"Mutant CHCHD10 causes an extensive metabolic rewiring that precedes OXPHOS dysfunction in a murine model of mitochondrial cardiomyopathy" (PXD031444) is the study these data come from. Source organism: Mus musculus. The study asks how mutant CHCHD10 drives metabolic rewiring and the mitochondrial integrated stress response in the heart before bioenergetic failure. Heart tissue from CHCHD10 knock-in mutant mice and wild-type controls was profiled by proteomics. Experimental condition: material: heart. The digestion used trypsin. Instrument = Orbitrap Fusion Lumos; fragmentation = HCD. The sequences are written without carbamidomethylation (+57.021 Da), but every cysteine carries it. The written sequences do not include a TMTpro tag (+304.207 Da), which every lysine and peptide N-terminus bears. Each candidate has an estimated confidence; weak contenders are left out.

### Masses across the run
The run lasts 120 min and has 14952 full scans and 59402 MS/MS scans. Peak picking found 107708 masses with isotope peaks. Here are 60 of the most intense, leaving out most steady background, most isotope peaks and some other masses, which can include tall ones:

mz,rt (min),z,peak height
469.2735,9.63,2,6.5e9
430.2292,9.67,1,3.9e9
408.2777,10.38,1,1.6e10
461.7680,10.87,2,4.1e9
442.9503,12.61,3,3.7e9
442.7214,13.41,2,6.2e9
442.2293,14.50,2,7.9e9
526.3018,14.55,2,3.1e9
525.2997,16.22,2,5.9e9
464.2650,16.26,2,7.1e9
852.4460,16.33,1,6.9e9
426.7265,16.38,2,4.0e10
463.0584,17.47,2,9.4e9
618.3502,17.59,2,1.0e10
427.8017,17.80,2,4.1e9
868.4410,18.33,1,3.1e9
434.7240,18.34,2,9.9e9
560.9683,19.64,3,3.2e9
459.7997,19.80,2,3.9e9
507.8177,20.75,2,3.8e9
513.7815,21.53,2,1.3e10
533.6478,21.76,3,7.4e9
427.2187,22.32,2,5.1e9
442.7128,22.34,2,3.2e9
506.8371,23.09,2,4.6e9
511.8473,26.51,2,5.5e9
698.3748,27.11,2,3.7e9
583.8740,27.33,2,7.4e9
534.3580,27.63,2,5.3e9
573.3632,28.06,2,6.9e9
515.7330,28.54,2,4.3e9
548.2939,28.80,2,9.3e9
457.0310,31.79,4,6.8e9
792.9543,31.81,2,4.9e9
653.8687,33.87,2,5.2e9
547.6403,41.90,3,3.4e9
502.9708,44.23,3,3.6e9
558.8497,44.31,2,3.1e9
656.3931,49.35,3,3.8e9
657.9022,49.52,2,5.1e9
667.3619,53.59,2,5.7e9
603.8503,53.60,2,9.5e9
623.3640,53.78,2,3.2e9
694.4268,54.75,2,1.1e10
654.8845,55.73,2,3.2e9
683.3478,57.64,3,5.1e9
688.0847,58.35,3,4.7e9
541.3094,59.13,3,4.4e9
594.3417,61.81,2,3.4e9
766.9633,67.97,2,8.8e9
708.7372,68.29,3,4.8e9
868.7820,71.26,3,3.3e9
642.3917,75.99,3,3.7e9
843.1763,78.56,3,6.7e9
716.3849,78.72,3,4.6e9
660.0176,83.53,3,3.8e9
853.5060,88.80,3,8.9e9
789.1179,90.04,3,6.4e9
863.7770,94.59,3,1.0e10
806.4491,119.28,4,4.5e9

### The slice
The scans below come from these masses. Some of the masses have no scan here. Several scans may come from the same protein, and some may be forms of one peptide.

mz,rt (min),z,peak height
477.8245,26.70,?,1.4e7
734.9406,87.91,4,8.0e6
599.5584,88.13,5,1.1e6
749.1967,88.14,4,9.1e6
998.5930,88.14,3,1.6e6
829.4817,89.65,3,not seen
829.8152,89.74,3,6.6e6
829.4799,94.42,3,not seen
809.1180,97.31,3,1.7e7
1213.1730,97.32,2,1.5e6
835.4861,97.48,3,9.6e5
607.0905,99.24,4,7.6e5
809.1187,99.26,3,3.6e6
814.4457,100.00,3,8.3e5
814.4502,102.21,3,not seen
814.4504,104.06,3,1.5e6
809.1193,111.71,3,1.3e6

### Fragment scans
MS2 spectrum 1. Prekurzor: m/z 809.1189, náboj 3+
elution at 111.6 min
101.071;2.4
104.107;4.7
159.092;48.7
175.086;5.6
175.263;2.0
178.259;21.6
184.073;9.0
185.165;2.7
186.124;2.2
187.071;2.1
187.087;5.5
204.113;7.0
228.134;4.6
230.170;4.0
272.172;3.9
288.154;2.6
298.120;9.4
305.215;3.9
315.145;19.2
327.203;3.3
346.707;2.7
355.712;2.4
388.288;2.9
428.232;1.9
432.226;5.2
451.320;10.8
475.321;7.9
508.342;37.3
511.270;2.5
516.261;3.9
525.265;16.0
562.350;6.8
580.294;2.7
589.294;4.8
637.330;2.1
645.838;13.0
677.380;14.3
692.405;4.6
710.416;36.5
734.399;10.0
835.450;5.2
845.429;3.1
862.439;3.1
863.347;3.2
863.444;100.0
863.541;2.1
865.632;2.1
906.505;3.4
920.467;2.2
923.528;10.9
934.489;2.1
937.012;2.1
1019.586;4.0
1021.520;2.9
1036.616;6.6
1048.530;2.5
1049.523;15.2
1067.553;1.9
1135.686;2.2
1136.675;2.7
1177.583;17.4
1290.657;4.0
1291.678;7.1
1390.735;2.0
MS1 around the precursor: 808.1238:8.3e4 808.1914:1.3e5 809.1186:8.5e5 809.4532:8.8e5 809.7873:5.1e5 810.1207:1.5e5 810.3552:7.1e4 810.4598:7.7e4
Possible identities:
- GLSDGEWQLVLNVW[+15.9949]GK (0.90)
Protein: Myoglobin (Mb, P04247)
Assigned peaks:
immonium Q 101.071
immonium W 159.092
internal GE 187.071
internal LN 228.134
cleaved tag 305.215
internal WQ 315.145
internal VLN 327.203
y3²⁺ 355.712
internal WQL 428.232
y1 451.320
b2 475.321
y2 508.342
b3 562.350
b4 677.380
y3-H2O 692.405
y3 710.416
b5 734.399
a6 835.450
b6-H2O 845.429
b6 863.444
y5-NH3 906.505
y5 923.528
y6-NH3 1019.586
y6 1036.616
b7 1049.523
y7 1135.686
b8 1177.583
b9 1290.657

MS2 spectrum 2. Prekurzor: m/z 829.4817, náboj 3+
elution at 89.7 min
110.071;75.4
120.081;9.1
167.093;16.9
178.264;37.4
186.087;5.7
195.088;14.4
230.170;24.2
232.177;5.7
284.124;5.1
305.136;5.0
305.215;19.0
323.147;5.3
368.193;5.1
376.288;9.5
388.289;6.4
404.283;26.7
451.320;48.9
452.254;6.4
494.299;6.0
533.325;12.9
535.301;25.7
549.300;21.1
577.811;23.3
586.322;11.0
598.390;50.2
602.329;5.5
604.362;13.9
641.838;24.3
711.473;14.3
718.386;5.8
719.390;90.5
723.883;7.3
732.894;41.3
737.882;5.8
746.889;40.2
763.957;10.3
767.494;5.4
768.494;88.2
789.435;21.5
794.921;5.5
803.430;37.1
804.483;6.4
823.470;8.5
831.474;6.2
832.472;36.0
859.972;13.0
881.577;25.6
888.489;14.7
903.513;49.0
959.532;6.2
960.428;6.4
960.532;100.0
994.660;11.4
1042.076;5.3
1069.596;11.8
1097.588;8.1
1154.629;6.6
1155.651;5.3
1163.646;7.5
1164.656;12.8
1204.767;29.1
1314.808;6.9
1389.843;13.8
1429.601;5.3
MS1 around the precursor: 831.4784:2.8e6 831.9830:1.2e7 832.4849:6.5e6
Possible identities:
- VEADLAGHGQE[-18.0106]VLIGLFK (0.90)
Protein: Myoglobin (Mb, P04247)
Assigned peaks:
immonium H 110.071
immonium F 120.081
internal GH-CO 167.093
internal GQ 186.087
internal GH 195.088
cleaved tag 305.215
internal HGQ 323.147
a1 376.288
b1 404.283
y1 451.320
b2 533.325
b8²⁺ 549.300
b9²⁺ 577.811
y2 598.390
b3 604.362
b10²⁺ 641.838
y3 711.473
b4 719.390
b12-H2O²⁺ 737.882
b12²⁺ 746.889
y11²⁺ 763.957
y4 768.494
b13-NH3²⁺ 794.921
b13²⁺ 803.430
a5 804.483
p-H2O³⁺ 823.470
b5 832.472
b14²⁺ 859.972
y5 881.577
b15²⁺ 888.489
b6 903.513
b7 960.532
y6 994.660
y17²⁺ 1042.076
a8 1069.596
b8 1097.588
y8 1204.767
y9-H2O 1314.808
y10 1389.843

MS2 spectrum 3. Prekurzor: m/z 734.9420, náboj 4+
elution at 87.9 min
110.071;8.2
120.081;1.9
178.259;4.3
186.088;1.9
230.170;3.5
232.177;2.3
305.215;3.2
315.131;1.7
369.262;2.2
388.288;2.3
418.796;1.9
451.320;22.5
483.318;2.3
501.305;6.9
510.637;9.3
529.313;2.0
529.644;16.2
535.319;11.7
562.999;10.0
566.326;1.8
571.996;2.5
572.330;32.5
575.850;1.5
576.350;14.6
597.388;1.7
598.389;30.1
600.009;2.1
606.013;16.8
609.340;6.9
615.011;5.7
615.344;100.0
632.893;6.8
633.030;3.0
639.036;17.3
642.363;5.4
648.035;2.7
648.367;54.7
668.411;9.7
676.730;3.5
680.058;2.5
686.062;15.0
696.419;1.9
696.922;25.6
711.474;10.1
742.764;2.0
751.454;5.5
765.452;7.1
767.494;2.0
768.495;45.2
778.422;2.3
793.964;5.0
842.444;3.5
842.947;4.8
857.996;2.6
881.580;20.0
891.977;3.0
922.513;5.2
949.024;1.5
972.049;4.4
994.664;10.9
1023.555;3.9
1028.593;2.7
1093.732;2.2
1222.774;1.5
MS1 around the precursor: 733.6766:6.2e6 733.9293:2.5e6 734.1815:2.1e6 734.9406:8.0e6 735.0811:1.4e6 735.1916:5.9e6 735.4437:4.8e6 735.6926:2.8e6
Relative to scan 2, the neutral mass is about 450.32 Da heavier. Shared peaks include that scan's y1, y2, y3, y4, y5 and y6. Moved by the same mass, divided by the ion's charge: scan 2's b12²⁺ to 972.049 (b13²⁺ here), b13²⁺ to 1028.593 (b14²⁺ here).
Possible identities:
- KVEADLAGHGQEVLIGLFK (0.99)
Protein: Myoglobin (Mb, P04247)
Assigned peaks:
immonium H 110.071
immonium F 120.081
internal GQ 186.088
cleaved tag 305.215
internal GQE 315.131
b1²⁺ 369.262
b2²⁺ 418.796
y1 451.320
b3²⁺ 483.318
b9³⁺ 510.637
b10³⁺ 529.644
b11³⁺ 572.330
b5²⁺ 576.350
y2 598.389
b12³⁺ 615.344
b6²⁺ 632.893
b13³⁺ 648.367
b7²⁺ 668.411
b14³⁺ 686.062
b8²⁺ 696.922
y3 711.474
b16³⁺ 742.764
b9²⁺ 765.452
y4 768.495
b10²⁺ 793.964
b11²⁺ 857.996
y5 881.580
b12²⁺ 922.513
b13²⁺ 972.049
y6 994.664
b14²⁺ 1028.593
y7 1093.732
y8 1222.774

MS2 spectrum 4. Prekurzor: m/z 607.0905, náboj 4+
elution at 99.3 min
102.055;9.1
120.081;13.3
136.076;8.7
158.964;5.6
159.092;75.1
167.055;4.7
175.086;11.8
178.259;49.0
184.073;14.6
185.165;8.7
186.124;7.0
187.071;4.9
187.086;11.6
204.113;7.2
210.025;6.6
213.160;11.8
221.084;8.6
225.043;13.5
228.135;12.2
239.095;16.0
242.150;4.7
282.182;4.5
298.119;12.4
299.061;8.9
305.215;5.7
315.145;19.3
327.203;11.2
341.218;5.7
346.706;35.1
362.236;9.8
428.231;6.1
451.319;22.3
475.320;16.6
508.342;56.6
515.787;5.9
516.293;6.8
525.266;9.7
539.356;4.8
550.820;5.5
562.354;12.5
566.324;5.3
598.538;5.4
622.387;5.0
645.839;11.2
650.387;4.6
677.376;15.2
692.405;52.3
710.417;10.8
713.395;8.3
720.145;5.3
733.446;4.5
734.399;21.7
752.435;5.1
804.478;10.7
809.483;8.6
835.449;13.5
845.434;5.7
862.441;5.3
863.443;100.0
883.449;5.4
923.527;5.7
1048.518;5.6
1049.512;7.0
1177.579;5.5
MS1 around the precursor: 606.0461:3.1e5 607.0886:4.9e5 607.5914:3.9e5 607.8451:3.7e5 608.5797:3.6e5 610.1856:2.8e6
Same neutral mass as scan 1, in a different charge state, but 12 min earlier. Shared peaks include scan 1's b5, b6, b7, b8, y1, y2, y3 and y5.
Possible identities:
- GLSDGEWQLVLNVW[+15.9949]GK (0.90)
Protein: Myoglobin (Mb, P04247)
Assigned peaks:
immonium E 102.055
immonium W 159.092
internal LV-CO 185.165
internal GE 187.071
internal LV 213.160
internal LN 228.135
internal QL 242.150
cleaved tag 305.215
internal WQ 315.145
internal VLN 327.203
internal QLV 341.218
b1 362.236
internal WQL 428.231
y1 451.319
b2 475.320
y2 508.342
b3 562.354
b4 677.376
y3-H2O 692.405
y3 710.417
b5 734.399
y4 809.483
a6 835.449
b6-H2O 845.434
b6 863.443
y5 923.527
b7 1049.512
b8 1177.579

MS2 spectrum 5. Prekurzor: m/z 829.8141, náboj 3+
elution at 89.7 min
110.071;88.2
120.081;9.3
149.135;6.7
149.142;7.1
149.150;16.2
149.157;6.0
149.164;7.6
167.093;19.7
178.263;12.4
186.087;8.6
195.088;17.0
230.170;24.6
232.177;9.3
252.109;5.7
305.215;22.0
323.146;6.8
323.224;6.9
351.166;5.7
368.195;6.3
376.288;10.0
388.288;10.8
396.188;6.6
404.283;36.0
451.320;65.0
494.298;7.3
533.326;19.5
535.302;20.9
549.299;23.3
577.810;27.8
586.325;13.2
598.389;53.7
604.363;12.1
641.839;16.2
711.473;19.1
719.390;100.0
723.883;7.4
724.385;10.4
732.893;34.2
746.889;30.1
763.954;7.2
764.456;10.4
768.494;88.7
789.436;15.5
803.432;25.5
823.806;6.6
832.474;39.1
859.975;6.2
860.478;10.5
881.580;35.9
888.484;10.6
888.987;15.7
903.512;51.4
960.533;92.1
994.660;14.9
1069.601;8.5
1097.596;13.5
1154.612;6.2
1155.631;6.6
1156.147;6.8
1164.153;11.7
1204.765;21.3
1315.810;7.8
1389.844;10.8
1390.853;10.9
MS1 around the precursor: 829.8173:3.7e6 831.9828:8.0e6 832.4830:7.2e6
Possible identities:
- VEADLAGHGQ[-17.0265]EVLIGLFK (0.30)
Protein: Myoglobin (Mb, P04247), if the peptide is right
Assigned peaks:
immonium H 110.071
immonium F 120.081
internal GH-CO 167.093
internal GH 195.088
internal GHG 252.109
cleaved tag 305.215
internal AGHG 323.146
a1 376.288
b1 404.283
y1 451.320
b2 533.326
b8²⁺ 549.299
b9²⁺ 577.810
y2 598.389
b3 604.363
y3 711.473
b4 719.390
y4 768.494
p-H2O³⁺ 823.806
b5 832.474
y5 881.580
b6 903.512
b7 960.533
y6 994.660
a8 1069.601
b8 1097.596
b9 1154.612
y8-H2O 1204.765

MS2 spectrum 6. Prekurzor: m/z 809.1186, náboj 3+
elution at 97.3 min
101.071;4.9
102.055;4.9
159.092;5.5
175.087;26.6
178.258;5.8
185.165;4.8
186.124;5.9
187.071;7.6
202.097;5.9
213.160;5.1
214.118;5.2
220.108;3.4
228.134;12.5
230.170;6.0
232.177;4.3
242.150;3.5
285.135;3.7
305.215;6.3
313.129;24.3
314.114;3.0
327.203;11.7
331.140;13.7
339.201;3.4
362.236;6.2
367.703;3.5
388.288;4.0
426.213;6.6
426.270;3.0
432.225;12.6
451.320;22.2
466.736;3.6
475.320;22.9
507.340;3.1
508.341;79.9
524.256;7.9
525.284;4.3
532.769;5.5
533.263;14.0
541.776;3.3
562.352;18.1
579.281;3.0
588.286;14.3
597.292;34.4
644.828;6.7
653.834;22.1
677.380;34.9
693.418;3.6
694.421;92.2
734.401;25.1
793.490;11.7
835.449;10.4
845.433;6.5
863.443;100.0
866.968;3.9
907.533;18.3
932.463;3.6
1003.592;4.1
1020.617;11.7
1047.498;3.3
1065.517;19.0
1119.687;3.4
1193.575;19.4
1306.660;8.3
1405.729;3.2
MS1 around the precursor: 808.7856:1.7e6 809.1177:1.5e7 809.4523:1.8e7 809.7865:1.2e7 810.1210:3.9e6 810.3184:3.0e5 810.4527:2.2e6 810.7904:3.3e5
The same precursor as scan 1, but 14 min earlier. A modification may sit on another residue here, which would move the fragments between the two sites. Recurring here: scan 1's b2, b3, b4, b5, b6, y1 and y2.
Possible identities:
- GLSDGEW[+15.9949]QLVLNVWGK (0.90)
Protein: Myoglobin (Mb, P04247)
Assigned peaks:
immonium Q 101.071
immonium E 102.055
immonium W 159.092
internal LV-CO 185.165
internal NV-CO 186.124
internal GE 187.071
internal LV 213.160
internal NV 214.118
internal LN 228.134
internal QL 242.150
cleaved tag 305.215
internal VLN 327.203
internal W[+15.9949]Q 331.140
y3-NH3²⁺ 339.201
b1 362.236
internal VLNV 426.270
y1 451.320
b2 475.320
y2 508.341
b3 562.352
b4 677.380
y3 694.421
b5 734.401
y4 793.490
a6 835.449
b6-H2O 845.433
b6 863.443
y5 907.533
y6-NH3 1003.592
y6 1020.617
b7-H2O 1047.498
b7 1065.517
y7 1119.687
b8 1193.575
b9 1306.660
b10 1405.729

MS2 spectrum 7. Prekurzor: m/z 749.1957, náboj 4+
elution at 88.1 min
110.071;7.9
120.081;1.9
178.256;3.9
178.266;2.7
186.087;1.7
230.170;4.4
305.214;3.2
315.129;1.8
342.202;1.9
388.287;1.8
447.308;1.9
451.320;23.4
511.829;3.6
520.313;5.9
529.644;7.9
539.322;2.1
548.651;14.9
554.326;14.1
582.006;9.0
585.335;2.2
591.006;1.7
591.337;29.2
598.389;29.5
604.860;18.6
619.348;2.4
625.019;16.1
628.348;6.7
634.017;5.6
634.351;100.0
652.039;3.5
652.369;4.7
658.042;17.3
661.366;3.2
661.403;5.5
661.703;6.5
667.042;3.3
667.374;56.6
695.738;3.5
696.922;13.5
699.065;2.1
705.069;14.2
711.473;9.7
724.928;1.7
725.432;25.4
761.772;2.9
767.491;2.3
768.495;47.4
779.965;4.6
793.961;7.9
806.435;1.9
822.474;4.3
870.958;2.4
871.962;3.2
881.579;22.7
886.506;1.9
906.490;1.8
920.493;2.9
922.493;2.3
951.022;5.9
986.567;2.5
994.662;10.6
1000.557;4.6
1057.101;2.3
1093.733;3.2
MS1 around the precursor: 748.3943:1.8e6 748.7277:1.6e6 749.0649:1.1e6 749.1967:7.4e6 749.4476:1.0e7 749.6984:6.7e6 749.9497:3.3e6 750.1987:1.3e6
Relative to scan 3, the neutral mass is about 57.01 Da heavier. Shared peaks include scan 3's y1, y2, y3, y4, y5, y6 and y7. Shifted by that mass, divided by the ion's charge: that scan's b2²⁺ to 447.308 (b3²⁺ here), b3²⁺ to 511.829 (b4²⁺ here), b5²⁺ to 604.860 (b6²⁺ here), b6²⁺ to 661.403 (b7²⁺ here), b7²⁺ to 696.922 (b8²⁺ here).
Possible identities:
- GKVEADLAGHGQEVLIGLFK (0.99)
Protein: Myoglobin (Mb, P04247)
Assigned peaks:
immonium H 110.071
immonium F 120.081
internal GQ 186.087
cleaved tag 305.214
internal GQE 315.129
internal EVL 342.202
b3²⁺ 447.308
y1 451.320
b4²⁺ 511.829
b10³⁺ 529.644
b11³⁺ 548.651
b12³⁺ 591.337
y2 598.389
b6²⁺ 604.860
b13³⁺ 634.351
y16³⁺ 658.042
b7²⁺ 661.403
b14³⁺ 667.374
b8²⁺ 696.922
b15³⁺ 705.069
y3 711.473
b9²⁺ 725.432
b17³⁺ 761.772
y4 768.495
b10²⁺ 793.961
b11²⁺ 822.474
y5 881.579
b12²⁺ 886.506
b13²⁺ 951.022
y16²⁺ 986.567
y6 994.662
b14²⁺ 1000.557
b15²⁺ 1057.101
y7 1093.733

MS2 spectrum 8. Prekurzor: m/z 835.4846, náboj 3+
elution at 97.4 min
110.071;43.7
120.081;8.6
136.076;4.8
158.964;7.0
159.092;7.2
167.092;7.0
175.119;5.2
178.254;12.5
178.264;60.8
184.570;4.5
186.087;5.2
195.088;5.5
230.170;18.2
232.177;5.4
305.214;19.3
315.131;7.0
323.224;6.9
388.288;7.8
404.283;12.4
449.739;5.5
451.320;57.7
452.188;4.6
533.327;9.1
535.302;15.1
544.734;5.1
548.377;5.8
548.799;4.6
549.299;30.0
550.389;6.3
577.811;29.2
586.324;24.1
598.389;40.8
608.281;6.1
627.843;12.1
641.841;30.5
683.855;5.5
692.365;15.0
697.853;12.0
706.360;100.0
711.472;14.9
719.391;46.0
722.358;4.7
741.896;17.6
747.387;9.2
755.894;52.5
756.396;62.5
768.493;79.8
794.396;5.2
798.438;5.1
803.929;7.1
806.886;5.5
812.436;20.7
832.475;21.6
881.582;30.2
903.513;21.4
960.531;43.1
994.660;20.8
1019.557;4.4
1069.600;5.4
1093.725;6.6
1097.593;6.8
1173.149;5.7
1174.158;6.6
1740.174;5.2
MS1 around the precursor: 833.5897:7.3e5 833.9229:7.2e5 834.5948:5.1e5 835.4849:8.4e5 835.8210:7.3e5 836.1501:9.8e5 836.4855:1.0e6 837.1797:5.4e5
Against scan 2, this peptide measures about 18.01 Da heavier. Shared peaks include scan 2's b9²⁺, b10²⁺, y1, y2, y3, y4, y5 and y6. Moved by the same mass, divided by the ion's charge: that scan's b12²⁺ to 755.894, b13²⁺ to 812.436.
Possible identities:
- VEADLAGHGQEVLIGLFK (0.99)
Protein: Myoglobin (Mb, P04247)
Assigned peaks:
immonium H 110.071
immonium F 120.081
internal GH-CO 167.092
internal GQ 186.087
internal GH 195.088
cleaved tag 305.214
internal GQE 315.131
b1 404.283
y1 451.320
internal HGQE 452.188
b2 533.327
b8²⁺ 549.299
b9²⁺ 577.811
y2 598.389
b10²⁺ 641.841
b11-NH3²⁺ 697.853
b11²⁺ 706.360
y3 711.472
b4 719.391
b12-NH3²⁺ 747.387
b12²⁺ 755.894
b12²⁺ isotope 756.396
y4 768.493
b13-NH3²⁺ 803.929
b13²⁺ 812.436
b5 832.475
y5 881.582
b6 903.513
b7 960.531
y6 994.660
a8 1069.600
y7 1093.725
b8 1097.593

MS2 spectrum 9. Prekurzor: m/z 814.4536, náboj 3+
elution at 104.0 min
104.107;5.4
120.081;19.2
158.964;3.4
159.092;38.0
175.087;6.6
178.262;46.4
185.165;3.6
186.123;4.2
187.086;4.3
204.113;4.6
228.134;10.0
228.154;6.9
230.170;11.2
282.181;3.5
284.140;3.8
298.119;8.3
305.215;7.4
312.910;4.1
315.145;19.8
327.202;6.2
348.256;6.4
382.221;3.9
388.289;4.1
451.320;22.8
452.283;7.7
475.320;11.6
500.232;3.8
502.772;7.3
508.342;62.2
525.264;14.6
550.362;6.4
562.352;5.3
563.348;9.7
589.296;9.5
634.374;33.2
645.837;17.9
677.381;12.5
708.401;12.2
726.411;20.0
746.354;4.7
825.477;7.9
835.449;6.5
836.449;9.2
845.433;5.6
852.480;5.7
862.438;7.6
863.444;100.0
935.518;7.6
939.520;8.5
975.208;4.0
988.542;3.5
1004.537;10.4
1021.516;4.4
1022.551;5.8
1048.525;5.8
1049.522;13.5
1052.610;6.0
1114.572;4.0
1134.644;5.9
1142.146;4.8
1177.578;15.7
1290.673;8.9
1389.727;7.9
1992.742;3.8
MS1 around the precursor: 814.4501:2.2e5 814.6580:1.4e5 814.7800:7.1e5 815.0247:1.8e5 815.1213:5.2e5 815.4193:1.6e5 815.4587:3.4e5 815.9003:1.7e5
Relative to scan 1, the neutral mass is about 16.00 Da heavier. Recurring here: that scan's b3, b4, b6, b7, b8, b9, y1 and y2. Shifted by that mass: that scan's y3 to 726.411, y5 to 939.520, y6 to 1052.610.
Possible identities:
- GLSDGEWQLVLNVW[+31.9898]GK (0.90)
Protein: Myoglobin (Mb, P04247)
Assigned peaks:
immonium W 159.092
internal LN 228.134
cleaved tag 305.215
internal WQ 315.145
internal VLN 327.202
y1 451.320
b2 475.320
y2 508.342
b3 562.352
b4 677.381
y3-H2O 708.401
y3 726.411
y4 825.477
a6 835.449
b6-H2O 845.433
b6 863.444
y5 939.520
b7 1049.522
y6 1052.610
y7-NH3 1134.644
b8 1177.578
b9 1290.673
b10 1389.727

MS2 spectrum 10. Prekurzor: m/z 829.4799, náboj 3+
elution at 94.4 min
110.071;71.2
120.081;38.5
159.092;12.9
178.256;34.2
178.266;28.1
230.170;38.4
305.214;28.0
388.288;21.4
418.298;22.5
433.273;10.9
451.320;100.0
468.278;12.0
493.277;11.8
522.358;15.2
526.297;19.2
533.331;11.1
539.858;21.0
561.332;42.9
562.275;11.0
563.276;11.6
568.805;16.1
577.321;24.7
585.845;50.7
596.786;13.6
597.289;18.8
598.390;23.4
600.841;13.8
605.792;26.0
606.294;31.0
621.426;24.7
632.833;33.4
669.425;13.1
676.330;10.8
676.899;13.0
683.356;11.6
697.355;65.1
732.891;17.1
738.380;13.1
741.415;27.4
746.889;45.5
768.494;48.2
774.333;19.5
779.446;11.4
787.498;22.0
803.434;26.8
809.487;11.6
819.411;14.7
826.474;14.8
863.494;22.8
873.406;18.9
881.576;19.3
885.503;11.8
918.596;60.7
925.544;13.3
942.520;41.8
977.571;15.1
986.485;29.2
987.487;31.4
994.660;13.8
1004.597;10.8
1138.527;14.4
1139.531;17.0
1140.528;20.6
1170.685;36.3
Same precursor as scan 2, but 5 min later. A modification may sit on another residue here, which would move the fragments between the two sites. The peaks in common include that scan's b12²⁺, b13²⁺, y1, y2, y4, y5 and y6.
Possible identities:
- VEAD[-18.0106]LAGHGQEVLIGLFK (0.80)
Protein: Myoglobin (Mb, P04247), if the peptide is right
Assigned peaks:
immonium H 110.071
immonium F 120.081
cleaved tag 305.214
y1 451.320
b9²⁺ 568.805
y2 598.390
b10²⁺ 632.833
b11²⁺ 697.355
b12-NH3²⁺ 738.380
b12²⁺ 746.889
y4 768.494
b13²⁺ 803.434
y5 881.576
b6 885.503
b7 942.520
y6 994.660

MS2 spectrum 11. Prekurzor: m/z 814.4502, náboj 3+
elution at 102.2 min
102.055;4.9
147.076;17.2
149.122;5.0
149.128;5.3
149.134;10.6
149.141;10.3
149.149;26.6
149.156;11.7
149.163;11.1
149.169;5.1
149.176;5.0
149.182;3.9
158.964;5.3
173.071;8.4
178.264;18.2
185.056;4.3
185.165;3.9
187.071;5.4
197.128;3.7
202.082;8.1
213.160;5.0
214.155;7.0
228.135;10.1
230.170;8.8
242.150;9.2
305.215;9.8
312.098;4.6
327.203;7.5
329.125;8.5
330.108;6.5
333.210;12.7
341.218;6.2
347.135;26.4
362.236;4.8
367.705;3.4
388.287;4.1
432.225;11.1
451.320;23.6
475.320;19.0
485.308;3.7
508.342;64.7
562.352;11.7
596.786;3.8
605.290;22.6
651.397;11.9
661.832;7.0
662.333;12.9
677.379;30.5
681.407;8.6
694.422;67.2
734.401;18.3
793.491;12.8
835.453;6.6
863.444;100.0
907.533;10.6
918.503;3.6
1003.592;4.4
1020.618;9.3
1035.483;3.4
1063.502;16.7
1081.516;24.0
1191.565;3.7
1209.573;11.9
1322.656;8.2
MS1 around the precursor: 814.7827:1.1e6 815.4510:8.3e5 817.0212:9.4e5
Same precursor as scan 9, but 2 min earlier. A modification may sit on another residue here, which would move the fragments between the two sites. Shared peaks include that scan's b2, b3, b4, b6, y1 and y2.
Possible identities:
- GLSDGEW[+31.9898]QLVLNVWGK (0.90)
Protein: Myoglobin (Mb, P04247)
Assigned peaks:
immonium E 102.055
internal LV-CO 185.165
internal GE 187.071
internal LV 213.160
internal QL-CO 214.155
internal LN 228.135
internal QL 242.150
cleaved tag 305.215
internal VLN 327.203
internal QLV 341.218
internal W[+31.9898]Q 347.135
b1 362.236
y1 451.320
b2 475.320
y2 508.342
b3 562.352
b4 677.379
y3 694.422
b5 734.401
y4 793.491
a6 835.453
b6 863.444
y5 907.533
y6-NH3 1003.592
y6 1020.618
b7-H2O 1063.502
b7 1081.516
b8-H2O 1191.565
b8 1209.573
b9 1322.656

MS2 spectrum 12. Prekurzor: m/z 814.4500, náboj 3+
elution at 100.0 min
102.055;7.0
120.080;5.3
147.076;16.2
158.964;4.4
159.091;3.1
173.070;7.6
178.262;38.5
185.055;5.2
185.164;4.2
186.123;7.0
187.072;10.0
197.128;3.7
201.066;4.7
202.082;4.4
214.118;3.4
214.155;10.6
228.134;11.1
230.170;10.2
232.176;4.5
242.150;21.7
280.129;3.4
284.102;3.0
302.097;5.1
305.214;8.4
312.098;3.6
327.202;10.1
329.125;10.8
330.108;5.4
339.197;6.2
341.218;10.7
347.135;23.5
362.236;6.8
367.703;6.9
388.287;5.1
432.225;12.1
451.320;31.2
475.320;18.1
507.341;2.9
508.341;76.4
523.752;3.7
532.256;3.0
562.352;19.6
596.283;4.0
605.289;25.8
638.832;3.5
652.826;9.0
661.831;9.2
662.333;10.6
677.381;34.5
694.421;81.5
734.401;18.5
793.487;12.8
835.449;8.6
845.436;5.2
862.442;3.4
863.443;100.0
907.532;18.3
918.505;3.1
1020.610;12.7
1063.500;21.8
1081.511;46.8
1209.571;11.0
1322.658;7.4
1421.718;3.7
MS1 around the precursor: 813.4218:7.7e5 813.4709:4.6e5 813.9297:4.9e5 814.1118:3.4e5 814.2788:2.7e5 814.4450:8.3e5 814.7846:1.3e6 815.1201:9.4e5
The same precursor as scan 11, but 2 min earlier. Recurring here: scan 11's b8, b9, y1, y2, y3, y4, y5 and y6.
Possible identities:
- GLSDGEW[+31.9898]QLVLNVWGK (0.90)
Protein: Myoglobin (Mb, P04247)
Assigned peaks:
immonium E 102.055
immonium W 159.091
internal NV-CO 186.123
internal GE 187.072
internal NV 214.118
internal QL-CO 214.155
internal LN 228.134
internal QL 242.150
internal DGE 302.097
cleaved tag 305.214
internal VLN 327.202
y3-NH3²⁺ 339.197
internal QLV 341.218
internal W[+31.9898]Q 347.135
b1 362.236
y1 451.320
b2 475.320
y2 508.341
b3 562.352
b4 677.381
y3 694.421
b5 734.401
y4 793.487
a6 835.449
b6-H2O 845.436
b6 863.443
y5 907.532
y6 1020.610
b7-H2O 1063.500
b7 1081.511
b8 1209.571
b9 1322.658
b10 1421.718

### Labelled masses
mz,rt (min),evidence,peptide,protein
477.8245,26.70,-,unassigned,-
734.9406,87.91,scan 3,KVEADLAGHGQEVLIGLFK,Mb
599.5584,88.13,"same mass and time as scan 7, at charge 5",GKVEADLAGHGQEVLIGLFK,Mb
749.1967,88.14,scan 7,GKVEADLAGHGQEVLIGLFK,Mb
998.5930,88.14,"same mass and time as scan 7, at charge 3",GKVEADLAGHGQEVLIGLFK,Mb
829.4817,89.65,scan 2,VEADLAGHGQE[-18.0106]VLIGLFK,Mb
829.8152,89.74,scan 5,VEADLAGHGQ[-17.0265]EVLIGLFK (only a guess),"Mb, if the peptide is right"
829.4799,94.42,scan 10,VEAD[-18.0106]LAGHGQEVLIGLFK (uncertain),"Mb, if the peptide is right"
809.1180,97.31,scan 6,GLSDGEW[+15.9949]QLVLNVWGK,Mb
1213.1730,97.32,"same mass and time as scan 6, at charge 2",GLSDGEW[+15.9949]QLVLNVWGK,Mb
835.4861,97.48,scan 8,VEADLAGHGQEVLIGLFK,Mb
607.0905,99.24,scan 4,GLSDGEWQLVLNVW[+15.9949]GK,Mb
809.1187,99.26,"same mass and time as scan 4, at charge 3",GLSDGEWQLVLNVW[+15.9949]GK,Mb
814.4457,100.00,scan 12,GLSDGEW[+31.9898]QLVLNVWGK,Mb
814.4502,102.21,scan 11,GLSDGEW[+31.9898]QLVLNVWGK,Mb
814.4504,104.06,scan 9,GLSDGEWQLVLNVW[+31.9898]GK,Mb
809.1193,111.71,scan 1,GLSDGEWQLVLNVW[+15.9949]GK,Mb

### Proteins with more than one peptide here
- Scans 1, 2, 3, 4, 6, 7, 8, 9, 11 and 12: 4 peptides of Myoglobin (Mb, P04247). These scans cover residues 2-35 of its 154 residues. Scans 5 and 10 may belong here too.